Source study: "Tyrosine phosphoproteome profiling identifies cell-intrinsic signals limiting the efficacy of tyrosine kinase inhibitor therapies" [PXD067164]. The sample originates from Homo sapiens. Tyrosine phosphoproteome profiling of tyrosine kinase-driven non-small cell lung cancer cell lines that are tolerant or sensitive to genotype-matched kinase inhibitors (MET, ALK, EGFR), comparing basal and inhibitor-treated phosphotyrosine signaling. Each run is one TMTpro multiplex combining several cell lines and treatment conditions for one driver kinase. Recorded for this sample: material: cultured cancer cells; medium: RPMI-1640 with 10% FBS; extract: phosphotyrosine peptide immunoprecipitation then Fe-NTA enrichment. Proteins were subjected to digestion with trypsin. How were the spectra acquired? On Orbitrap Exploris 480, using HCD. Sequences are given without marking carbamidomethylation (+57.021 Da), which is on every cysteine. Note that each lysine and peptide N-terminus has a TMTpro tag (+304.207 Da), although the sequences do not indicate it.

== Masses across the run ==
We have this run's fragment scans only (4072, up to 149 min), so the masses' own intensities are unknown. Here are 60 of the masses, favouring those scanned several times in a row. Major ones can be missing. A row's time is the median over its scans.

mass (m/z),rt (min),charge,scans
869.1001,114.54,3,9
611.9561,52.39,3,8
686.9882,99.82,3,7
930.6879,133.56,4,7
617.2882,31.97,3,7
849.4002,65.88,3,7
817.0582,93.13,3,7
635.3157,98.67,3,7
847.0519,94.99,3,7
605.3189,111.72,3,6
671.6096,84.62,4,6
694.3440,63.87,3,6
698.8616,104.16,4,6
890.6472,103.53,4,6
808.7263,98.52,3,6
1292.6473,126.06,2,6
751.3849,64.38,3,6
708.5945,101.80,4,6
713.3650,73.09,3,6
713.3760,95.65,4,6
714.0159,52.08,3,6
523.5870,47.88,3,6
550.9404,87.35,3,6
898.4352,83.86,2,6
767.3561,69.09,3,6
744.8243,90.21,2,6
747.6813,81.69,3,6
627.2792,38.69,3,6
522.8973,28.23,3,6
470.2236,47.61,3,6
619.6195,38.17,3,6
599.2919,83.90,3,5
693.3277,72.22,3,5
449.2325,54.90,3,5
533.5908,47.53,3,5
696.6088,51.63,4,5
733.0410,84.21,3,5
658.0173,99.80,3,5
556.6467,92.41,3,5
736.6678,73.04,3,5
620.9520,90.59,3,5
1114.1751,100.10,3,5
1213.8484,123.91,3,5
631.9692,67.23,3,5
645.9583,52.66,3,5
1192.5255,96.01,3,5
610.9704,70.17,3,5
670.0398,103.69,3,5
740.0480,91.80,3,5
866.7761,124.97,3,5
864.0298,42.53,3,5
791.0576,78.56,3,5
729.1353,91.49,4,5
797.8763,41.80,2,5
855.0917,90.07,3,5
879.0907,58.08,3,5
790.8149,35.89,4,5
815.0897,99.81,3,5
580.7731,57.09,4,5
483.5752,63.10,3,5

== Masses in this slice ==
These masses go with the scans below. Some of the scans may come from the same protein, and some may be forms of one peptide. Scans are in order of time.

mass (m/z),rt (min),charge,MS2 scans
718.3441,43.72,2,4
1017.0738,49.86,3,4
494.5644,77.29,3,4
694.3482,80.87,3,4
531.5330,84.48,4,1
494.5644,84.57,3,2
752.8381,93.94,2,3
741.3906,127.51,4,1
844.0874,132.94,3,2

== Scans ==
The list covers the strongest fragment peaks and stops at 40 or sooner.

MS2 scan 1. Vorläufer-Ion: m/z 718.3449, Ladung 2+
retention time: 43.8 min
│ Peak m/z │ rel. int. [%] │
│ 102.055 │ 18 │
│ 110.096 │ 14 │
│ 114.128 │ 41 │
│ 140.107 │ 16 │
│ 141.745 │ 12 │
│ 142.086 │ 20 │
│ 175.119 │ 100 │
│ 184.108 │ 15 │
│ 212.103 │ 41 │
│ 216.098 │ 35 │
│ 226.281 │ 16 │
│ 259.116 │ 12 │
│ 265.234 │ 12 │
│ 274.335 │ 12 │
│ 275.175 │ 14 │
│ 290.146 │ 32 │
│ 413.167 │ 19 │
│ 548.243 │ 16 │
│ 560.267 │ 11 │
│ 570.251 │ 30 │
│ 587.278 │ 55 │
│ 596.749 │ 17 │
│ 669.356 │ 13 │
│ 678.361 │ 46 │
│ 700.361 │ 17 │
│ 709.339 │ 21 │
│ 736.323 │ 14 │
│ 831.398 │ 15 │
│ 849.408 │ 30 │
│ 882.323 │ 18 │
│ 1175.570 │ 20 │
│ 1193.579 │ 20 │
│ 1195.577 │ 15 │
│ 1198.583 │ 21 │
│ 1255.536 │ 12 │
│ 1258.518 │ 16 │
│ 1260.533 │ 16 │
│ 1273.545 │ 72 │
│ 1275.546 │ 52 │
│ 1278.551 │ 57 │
Likeliest peptide: Y[+79.9663]STLPAEDR, probability 0.99
Source protein: Anoctamin-1 (ANO1, Q5XXA6)
Annotation: 175.119 [y1 +R], 290.146 [y2 +D], 587.278 [y5 +PAE], 700.361 [y6 +L], 548.243 [b1 +Y[+79.9663]], 736.323 [b3 +ST], 849.408 [b4 +L], 570.251 [y5-NH3], 831.398 [b4-H2O], 669.356 [precursor-H3PO4^2], 709.339 [precursor-H2O^2], 413.167 [int. PAED], 102.055 [imm. E]

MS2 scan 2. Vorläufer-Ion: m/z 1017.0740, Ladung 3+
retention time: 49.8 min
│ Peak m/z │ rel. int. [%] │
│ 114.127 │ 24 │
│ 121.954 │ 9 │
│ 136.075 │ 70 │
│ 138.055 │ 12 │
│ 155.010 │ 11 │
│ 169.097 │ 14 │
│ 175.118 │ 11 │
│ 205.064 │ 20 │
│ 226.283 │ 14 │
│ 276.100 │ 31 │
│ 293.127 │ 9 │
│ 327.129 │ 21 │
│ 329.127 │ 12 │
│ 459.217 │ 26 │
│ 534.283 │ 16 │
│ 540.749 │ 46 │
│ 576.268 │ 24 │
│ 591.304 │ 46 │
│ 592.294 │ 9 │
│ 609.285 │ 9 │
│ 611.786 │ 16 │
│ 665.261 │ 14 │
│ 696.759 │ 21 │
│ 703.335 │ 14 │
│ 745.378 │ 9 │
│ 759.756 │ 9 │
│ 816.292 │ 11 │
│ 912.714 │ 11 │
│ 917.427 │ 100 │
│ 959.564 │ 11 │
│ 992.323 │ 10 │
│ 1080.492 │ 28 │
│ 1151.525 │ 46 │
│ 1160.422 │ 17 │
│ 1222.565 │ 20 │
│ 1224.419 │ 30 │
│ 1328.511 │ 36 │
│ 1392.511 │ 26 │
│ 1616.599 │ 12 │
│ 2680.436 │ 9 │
Likeliest peptide: DGGGPGGDYAAM[+15.9949]GACPASEQGY[+79.9663]EEM[+15.9949]R, probability 0.90
Source protein: Receptor tyrosine-protein kinase erbB-3 (ERBB3, P21860)
Annotation: 175.118 [y1 +R], 1224.419 [y9], 1392.511 [y11 +PA], 696.759 [y11^2], 534.283 [b3 +DGG], 591.304 [b4 +G], 745.378 [b6 +PG], 917.427 [b8 +GD], 1080.492 [b9 +Y], 1151.525 [b10 +A], 1222.565 [b11 +A], 816.292 [y6-CH4SO], 1160.422 [y9-CH4SO], 1328.511 [y11-CH4SO], 1616.599 [y14-CH4SO], 169.097 [int. PA], 205.064 [int. M[+15.9949]G], 276.100 [int. AM[+15.9949]G], 327.129 [int. PGGD], 329.127 [int. ACP], 136.075 [imm. Y]

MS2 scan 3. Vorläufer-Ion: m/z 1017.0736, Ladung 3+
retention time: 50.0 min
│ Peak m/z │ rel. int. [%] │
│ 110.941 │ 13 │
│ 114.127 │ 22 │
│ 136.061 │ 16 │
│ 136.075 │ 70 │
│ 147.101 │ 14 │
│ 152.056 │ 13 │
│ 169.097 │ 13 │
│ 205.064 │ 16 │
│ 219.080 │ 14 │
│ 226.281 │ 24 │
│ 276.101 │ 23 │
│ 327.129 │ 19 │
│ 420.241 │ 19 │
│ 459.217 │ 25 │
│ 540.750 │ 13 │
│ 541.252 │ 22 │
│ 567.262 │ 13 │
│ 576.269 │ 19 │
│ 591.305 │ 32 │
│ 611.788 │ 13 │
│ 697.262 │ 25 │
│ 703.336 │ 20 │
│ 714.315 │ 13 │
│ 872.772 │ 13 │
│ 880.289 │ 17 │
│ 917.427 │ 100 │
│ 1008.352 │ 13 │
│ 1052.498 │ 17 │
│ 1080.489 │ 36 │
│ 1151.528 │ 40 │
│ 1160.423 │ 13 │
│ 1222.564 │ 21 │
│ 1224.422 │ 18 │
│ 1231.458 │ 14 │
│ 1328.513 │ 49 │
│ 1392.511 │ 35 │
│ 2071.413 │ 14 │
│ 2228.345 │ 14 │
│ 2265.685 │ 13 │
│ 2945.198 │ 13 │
Same precursor as scan 2 and at about the same time. Recurring here: scan 2's b4, b8, b9, b10, b11, y9 and y11.
Likeliest peptide: DGGGPGGDYAAM[+15.9949]GACPASEQGY[+79.9663]EEM[+15.9949]R, probability 0.90
Source protein: Receptor tyrosine-protein kinase erbB-3 (ERBB3, P21860)
Annotation: 880.289 [y6], 1008.352 [y7 +Q], 1224.422 [y9 +SE], 1392.511 [y11 +PA], 420.241 [b1 +D], 591.305 [b4 +GGG], 917.427 [b8], 1080.489 [b9 +Y], 1151.528 [b10 +A], 1222.564 [b11 +A], 1160.423 [y9-CH4SO], 1231.458 [y10-CH4SO], 1328.513 [y11-CH4SO], 1052.498 [a9], 169.097 [int. PA], 205.064 [int. M[+15.9949]G], 219.080 [int. AM[+15.9949]], 276.101 [int. AM[+15.9949]G], 327.129 [int. PGGD], 136.075 [imm. Y]

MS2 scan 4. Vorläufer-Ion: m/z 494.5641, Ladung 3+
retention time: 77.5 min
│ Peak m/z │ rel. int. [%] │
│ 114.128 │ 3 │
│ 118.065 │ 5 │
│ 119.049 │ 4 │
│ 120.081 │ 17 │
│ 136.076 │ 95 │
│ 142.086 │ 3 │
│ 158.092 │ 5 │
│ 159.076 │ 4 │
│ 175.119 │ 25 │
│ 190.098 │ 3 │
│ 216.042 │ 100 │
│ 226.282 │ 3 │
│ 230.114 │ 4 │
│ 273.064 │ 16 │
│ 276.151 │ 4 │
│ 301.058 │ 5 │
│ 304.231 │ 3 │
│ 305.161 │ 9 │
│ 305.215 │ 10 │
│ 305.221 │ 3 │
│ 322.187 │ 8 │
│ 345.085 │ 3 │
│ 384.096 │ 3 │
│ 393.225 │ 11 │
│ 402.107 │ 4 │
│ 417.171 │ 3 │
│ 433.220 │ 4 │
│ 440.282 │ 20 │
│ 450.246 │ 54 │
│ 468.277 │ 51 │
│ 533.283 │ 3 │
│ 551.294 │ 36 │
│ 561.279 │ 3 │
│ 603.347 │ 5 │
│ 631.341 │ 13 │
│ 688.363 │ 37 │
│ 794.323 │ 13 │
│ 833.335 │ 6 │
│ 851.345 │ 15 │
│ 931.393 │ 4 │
Likeliest peptide: YYGY[+79.9663]TGAFR, probability 0.99
Source protein: Lactotransferrin (LTF, P02788) (or a close relative)
Annotation: 175.119 [y1 +R], 322.187 [y2 +F], 393.225 [y3 +A], 450.246 [y4 +G], 551.294 [y5 +T], 276.151 [y5^2], 794.323 [y6 +Y[+79.9663]], 851.345 [y7 +G], 468.277 [b1 +Y], 631.341 [b2 +Y], 688.363 [b3 +G], 931.393 [b4 +Y[+79.9663]], 158.092 [y1-NH3], 305.161 [y2-NH3], 433.220 [y4-NH3], 533.283 [y5-H2O], 833.335 [y7-H2O], 417.171 [y7-H2O^2], 440.282 [a1], 603.347 [a2], 159.076 [int. TG], 230.114 [int. TGA], 273.064 [int. GY[+79.9663]-CO], 301.058 [int. GY[+79.9663]], 345.085 [int. Y[+79.9663]T], 384.096 [int. GY[+79.9663]T-H2O], 402.107 [int. GY[+79.9663]T], 120.081 [imm. F], 136.076 [imm. Y], 216.042 [imm. Y(ph)], 305.215 [cleaved tag]

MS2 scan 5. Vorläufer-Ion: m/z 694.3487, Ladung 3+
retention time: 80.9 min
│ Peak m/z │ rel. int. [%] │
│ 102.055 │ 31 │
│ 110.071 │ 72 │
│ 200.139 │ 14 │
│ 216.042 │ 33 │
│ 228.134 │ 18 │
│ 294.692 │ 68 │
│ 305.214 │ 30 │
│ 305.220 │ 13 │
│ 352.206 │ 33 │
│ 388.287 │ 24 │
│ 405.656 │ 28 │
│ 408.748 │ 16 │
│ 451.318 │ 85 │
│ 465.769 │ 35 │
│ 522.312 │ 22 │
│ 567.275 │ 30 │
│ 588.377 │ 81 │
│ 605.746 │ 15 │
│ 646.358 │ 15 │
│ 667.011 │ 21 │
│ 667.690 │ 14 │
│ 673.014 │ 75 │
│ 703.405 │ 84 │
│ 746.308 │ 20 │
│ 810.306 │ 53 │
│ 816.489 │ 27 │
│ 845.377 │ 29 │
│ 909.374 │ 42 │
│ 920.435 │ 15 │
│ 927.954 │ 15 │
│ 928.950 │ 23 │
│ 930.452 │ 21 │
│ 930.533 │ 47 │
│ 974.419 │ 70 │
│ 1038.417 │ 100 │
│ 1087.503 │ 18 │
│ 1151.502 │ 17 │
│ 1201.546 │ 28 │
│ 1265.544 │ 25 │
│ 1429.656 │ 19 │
Likeliest peptide: M[+15.9949]DY[+79.9663]VEINIDHK, probability 0.99
Source protein: Vigilin (HDLBP, Q00341)
Annotation: 451.318 [y1 +K], 588.377 [y2 +H], 294.692 [y2^2], 703.405 [y3 +D], 352.206 [y3^2], 816.489 [y4 +I], 408.748 [y4^2], 930.533 [y5 +N], 465.769 [y5^2], 522.312 [y6^2 +I], 567.275 [b2 +M[+15.9949]D], 810.306 [b3 +Y[+79.9663]], 909.374 [b4 +V], 1038.417 [b5 +E], 1151.502 [b6 +I], 1265.544 [b7 +N], 746.308 [b3-CH4SO], 845.377 [b4-CH4SO], 974.419 [b5-CH4SO], 1087.503 [b6-CH4SO], 1201.546 [b7-CH4SO], 1429.656 [b9-CH4SO], 673.014 [precursor-CH4SO^3], 200.139 [int. IN-CO], 228.134 [int. IN], 102.055 [imm. E], 110.071 [imm. H], 216.042 [imm. Y(ph)], 305.214 [cleaved tag]

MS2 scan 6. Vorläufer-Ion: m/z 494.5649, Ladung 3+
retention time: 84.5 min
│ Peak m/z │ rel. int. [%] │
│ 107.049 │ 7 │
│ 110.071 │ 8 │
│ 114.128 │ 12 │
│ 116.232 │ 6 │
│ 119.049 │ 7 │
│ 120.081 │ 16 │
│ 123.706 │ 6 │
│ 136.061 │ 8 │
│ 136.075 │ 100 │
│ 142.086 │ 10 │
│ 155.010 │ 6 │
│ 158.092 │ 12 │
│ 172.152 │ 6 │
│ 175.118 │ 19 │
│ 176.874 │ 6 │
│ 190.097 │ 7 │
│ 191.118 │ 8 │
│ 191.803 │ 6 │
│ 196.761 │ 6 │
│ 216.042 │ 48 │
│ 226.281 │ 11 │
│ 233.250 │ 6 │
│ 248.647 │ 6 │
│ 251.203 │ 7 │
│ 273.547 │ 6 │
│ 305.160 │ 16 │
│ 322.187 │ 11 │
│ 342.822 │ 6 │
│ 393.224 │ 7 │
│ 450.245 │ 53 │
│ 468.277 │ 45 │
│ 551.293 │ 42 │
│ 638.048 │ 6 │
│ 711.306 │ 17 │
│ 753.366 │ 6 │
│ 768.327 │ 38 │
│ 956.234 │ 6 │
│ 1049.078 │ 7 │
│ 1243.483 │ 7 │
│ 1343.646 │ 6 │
Same precursor as scan 4, but 7 min later. A modification may sit on another residue here, which would move the fragments between the two sites. Recurring here: that scan's b1, y1, y2, y3, y4 and y5.
Likeliest peptide: YY[+79.9663]GYTGAFR, probability 0.95
Source protein: Lactotransferrin (LTF, P02788) (or a close relative)
Annotation: 175.118 [y1 +R], 322.187 [y2 +F], 393.224 [y3 +A], 450.245 [y4 +G], 551.293 [y5 +T], 468.277 [b1 +Y], 711.306 [b2 +Y[+79.9663]], 768.327 [b3 +G], 158.092 [y1-NH3], 305.160 [y2-NH3], 753.366 [y7-H2O], 120.081 [imm. F], 136.075 [imm. Y], 216.042 [imm. Y(ph)]

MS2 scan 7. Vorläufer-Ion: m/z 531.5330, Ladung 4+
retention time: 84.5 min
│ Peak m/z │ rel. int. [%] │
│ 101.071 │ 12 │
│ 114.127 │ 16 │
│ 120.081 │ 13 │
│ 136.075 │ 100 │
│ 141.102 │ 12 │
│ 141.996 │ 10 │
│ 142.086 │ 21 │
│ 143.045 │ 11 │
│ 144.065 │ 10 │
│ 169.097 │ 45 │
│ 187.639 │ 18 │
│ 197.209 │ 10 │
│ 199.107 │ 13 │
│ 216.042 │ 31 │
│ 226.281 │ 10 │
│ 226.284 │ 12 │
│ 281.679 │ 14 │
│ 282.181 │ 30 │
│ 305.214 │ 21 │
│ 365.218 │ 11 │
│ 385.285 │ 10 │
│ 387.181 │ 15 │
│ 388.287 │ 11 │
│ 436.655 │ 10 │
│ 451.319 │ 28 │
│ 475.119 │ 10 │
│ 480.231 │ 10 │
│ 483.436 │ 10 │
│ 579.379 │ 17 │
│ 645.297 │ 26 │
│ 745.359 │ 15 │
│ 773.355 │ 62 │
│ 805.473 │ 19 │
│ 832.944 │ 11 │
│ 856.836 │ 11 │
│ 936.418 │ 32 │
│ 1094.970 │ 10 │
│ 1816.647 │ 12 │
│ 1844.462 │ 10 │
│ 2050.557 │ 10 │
Likeliest peptide: PY[+79.9663]QYPALTPEQK, probability 0.99
Source protein: Fructose-bisphosphate aldolase A (ALDOA, P04075)
Annotation: 451.319 [y1 +K], 579.379 [y2 +Q], 805.473 [y4 +PE], 645.297 [b2 +PY[+79.9663]], 773.355 [b3 +Q], 936.418 [b4 +Y], 281.679 [y2-NH3^2], 745.359 [a3], 141.102 [int. PA-CO], 169.097 [int. PA], 199.107 [int. TP], 282.181 [int. PAL], 101.071 [imm. Q], 136.075 [imm. Y], 216.042 [imm. Y(ph)], 305.214 [cleaved tag]

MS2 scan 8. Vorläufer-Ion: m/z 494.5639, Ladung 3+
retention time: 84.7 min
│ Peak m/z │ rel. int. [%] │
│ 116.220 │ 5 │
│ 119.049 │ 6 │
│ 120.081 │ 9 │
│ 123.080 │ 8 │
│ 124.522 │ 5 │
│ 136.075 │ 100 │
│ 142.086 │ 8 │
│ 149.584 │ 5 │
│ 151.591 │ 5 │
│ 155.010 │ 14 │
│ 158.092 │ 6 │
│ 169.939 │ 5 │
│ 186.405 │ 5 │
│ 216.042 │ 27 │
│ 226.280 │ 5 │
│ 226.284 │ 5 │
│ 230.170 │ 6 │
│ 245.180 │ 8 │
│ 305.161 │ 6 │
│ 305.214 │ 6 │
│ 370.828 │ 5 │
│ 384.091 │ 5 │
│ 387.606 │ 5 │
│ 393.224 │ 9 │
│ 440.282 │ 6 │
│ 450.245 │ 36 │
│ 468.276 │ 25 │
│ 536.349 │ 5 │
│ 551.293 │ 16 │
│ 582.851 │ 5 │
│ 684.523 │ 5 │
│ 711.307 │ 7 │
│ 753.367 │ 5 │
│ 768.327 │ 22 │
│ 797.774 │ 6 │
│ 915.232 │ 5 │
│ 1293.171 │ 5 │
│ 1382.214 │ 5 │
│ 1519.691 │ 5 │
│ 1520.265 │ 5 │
Same precursor as scan 4, but 7 min later. A modification may sit on another residue here, which would move the fragments between the two sites. Shared peaks include scan 4's b1, y3, y4 and y5.
Likeliest peptide: YY[+79.9663]GYTGAFR, probability 0.95
Source protein: Lactotransferrin (LTF, P02788) (or a close relative)
Annotation: 393.224 [y3 +AFR], 450.245 [y4 +G], 551.293 [y5 +T], 468.276 [b1 +Y], 711.307 [b2 +Y[+79.9663]], 768.327 [b3 +G], 158.092 [y1-NH3], 305.161 [y2-NH3], 753.367 [y7-H2O], 440.282 [a1], 120.081 [imm. F], 136.075 [imm. Y], 216.042 [imm. Y(ph)], 305.214 [cleaved tag]

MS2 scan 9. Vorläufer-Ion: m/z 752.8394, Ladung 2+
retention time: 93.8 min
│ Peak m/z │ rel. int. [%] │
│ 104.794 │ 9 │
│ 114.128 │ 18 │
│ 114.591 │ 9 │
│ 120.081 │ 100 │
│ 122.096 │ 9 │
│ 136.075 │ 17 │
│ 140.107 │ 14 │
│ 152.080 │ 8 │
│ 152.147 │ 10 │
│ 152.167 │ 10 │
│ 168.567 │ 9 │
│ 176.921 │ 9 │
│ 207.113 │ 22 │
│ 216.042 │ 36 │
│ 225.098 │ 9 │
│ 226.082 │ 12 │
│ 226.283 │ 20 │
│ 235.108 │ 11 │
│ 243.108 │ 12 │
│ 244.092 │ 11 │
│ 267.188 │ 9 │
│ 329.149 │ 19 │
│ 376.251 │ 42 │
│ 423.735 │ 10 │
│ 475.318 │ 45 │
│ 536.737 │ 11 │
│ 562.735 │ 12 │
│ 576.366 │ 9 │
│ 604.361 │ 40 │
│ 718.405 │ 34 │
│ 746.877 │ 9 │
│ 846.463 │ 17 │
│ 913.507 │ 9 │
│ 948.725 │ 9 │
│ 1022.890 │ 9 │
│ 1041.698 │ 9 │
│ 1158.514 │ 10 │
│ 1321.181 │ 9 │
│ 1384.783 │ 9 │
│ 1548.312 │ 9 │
Likeliest peptide: AVENQY[+79.9663]SFY, probability 0.65; alternatively AVENQYS[+79.9663]FY, probability 0.20; alternatively AVENQYSFY[+79.9663], probability 0.15
Source protein: SH2B adapter protein 2 (SH2B2, O14492)
Annotation for the leading candidate: 329.149 [y2 +FY], 376.251 [b1 +A], 475.318 [b2 +V], 604.361 [b3 +E], 718.405 [b4 +N], 846.463 [b5 +Q], 1158.514 [b7-H2O], 576.366 [a3], 207.113 [int. SF-CO], 226.082 [int. EN-H2O], 235.108 [int. SF], 243.108 [int. NQ], 244.092 [int. EN], 120.081 [imm. F], 136.075 [imm. Y], 216.042 [imm. Y(ph)]

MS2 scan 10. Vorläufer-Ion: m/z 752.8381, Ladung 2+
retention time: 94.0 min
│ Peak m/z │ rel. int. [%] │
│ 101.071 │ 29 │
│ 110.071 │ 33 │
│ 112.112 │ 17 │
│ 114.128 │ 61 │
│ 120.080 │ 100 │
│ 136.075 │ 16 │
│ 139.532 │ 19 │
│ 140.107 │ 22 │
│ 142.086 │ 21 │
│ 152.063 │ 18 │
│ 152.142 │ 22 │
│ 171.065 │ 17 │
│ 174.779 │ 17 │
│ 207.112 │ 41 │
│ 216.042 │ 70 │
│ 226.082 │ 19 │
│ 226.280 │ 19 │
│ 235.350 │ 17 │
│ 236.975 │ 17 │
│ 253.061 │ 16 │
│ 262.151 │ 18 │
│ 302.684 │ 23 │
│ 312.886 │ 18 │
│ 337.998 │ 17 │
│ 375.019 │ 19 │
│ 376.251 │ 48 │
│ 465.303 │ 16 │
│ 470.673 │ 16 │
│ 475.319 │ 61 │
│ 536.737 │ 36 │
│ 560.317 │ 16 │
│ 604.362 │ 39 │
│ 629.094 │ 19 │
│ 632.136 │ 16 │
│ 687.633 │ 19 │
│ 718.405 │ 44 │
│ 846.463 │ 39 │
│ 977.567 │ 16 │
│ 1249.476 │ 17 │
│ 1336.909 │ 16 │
Likeliest peptide: AVENQYSFY[+79.9663], probability 0.95
Source protein: SH2B adapter protein 2 (SH2B2, O14492)
Annotation: 376.251 [b1 +A], 475.319 [b2 +V], 604.362 [b3 +E], 718.405 [b4 +N], 846.463 [b5 +Q], 101.071 [imm. Q], 120.080 [imm. F], 136.075 [imm. Y], 216.042 [imm. Y(ph)]

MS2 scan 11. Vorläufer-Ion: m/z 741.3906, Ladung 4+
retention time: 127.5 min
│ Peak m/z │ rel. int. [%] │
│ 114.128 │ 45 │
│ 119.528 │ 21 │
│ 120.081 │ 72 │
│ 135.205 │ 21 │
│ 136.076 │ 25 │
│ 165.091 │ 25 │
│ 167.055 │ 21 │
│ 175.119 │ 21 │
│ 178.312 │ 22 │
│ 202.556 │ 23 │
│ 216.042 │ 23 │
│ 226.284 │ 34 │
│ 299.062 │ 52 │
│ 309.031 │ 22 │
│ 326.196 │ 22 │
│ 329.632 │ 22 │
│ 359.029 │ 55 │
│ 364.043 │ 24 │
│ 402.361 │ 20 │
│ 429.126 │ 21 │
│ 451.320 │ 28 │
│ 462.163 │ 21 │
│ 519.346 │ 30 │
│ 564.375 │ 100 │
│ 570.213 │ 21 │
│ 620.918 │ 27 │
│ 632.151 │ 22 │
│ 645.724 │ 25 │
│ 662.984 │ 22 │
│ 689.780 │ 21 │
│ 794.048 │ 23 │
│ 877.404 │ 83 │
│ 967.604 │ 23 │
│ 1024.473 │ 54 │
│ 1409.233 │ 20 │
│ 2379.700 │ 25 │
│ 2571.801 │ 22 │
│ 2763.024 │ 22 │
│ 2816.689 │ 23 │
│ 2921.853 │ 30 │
Likeliest peptide: TLY[+79.9663]DFPGNDAEDLPFKK, probability 0.90
Source protein: Crk-like protein (CRKL, P46109)
Annotation: 451.320 [y1 +K], 564.375 [y4^2 +PFK], 620.918 [y5^2 +L], 519.346 [b2 +TL], 877.404 [b4 +Y[+79.9663]D], 1024.473 [b5 +F], 120.081 [imm. F], 136.076 [imm. Y], 216.042 [imm. Y(ph)]

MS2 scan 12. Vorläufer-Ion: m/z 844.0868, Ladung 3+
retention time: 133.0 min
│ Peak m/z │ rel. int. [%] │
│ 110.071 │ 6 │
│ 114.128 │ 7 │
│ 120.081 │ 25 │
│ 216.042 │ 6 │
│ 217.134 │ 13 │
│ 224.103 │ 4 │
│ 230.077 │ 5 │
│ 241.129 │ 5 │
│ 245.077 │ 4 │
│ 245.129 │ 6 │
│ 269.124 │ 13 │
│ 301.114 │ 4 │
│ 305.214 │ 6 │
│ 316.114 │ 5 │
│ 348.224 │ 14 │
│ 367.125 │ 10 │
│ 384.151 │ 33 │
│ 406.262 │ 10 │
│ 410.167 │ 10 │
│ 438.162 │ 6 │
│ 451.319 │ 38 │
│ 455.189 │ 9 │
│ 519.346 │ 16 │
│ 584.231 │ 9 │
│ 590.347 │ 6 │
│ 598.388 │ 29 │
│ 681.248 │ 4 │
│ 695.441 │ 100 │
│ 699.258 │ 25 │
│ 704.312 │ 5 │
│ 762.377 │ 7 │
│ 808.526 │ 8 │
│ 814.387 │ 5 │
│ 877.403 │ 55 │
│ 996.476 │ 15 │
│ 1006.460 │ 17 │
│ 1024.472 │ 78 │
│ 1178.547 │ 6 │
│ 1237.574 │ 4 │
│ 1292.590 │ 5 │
Relative to scan 11, this peptide measures about 432.29 Da lighter. The peaks in common include scan 11's b2, b4, b5 and y1. Moved by the same mass, divided by the ion's charge: scan 11's y4^2 to 348.224 (y3^2 here).
Likeliest peptide: TLY[+79.9663]DFPGNDAEDLPFK, probability 0.99
Source protein: Crk-like protein (CRKL, P46109)
Annotation: 451.319 [y1 +K], 598.388 [y2 +F], 695.441 [y3 +P], 348.224 [y3^2], 808.526 [y4 +L], 1006.460 [y14^2], 406.262 [b1 +T], 519.346 [b2 +L], 762.377 [b3 +Y[+79.9663]], 877.403 [b4 +D], 1024.472 [b5 +F], 1178.547 [b7 +PG], 1292.590 [b8 +N], 996.476 [a5], 217.134 [int. FP-CO], 230.077 [int. ND], 245.077 [int. ED], 245.129 [int. FP], 269.124 [int. PGN], 301.114 [int. NDA], 316.114 [int. DAE], 384.151 [int. PGND], 455.189 [int. PGNDA], 584.231 [int. PGNDAE], 120.081 [imm. F], 216.042 [imm. Y(ph)], 305.214 [cleaved tag]

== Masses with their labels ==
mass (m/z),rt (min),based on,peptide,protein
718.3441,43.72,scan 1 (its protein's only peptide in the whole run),Y[+79.9663]STLPAEDR,ANO1 (rests on one peptide)
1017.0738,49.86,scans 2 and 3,DGGGPGGDYAAM[+15.9949]GACPASEQGY[+79.9663]EEM[+15.9949]R,ERBB3
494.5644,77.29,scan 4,YYGY[+79.9663]TGAFR,LTF (or a close relative)
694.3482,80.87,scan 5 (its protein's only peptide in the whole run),M[+15.9949]DY[+79.9663]VEINIDHK,HDLBP (rests on one peptide)
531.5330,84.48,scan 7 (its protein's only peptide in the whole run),PY[+79.9663]QYPALTPEQK,ALDOA (rests on one peptide)
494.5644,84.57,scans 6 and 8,YY[+79.9663]GYTGAFR,LTF (or a close relative)
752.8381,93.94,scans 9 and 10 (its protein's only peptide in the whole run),AVENQYSFY[+79.9663],SH2B2 (rests on one peptide)
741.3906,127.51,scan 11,TLY[+79.9663]DFPGNDAEDLPFKK,CRKL
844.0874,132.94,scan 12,TLY[+79.9663]DFPGNDAEDLPFK,CRKL

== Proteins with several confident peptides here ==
- Scans 11 and 12: 2 peptides of Crk-like protein (CRKL, P46109). These scans cover residues 130-146 of its 303 residues.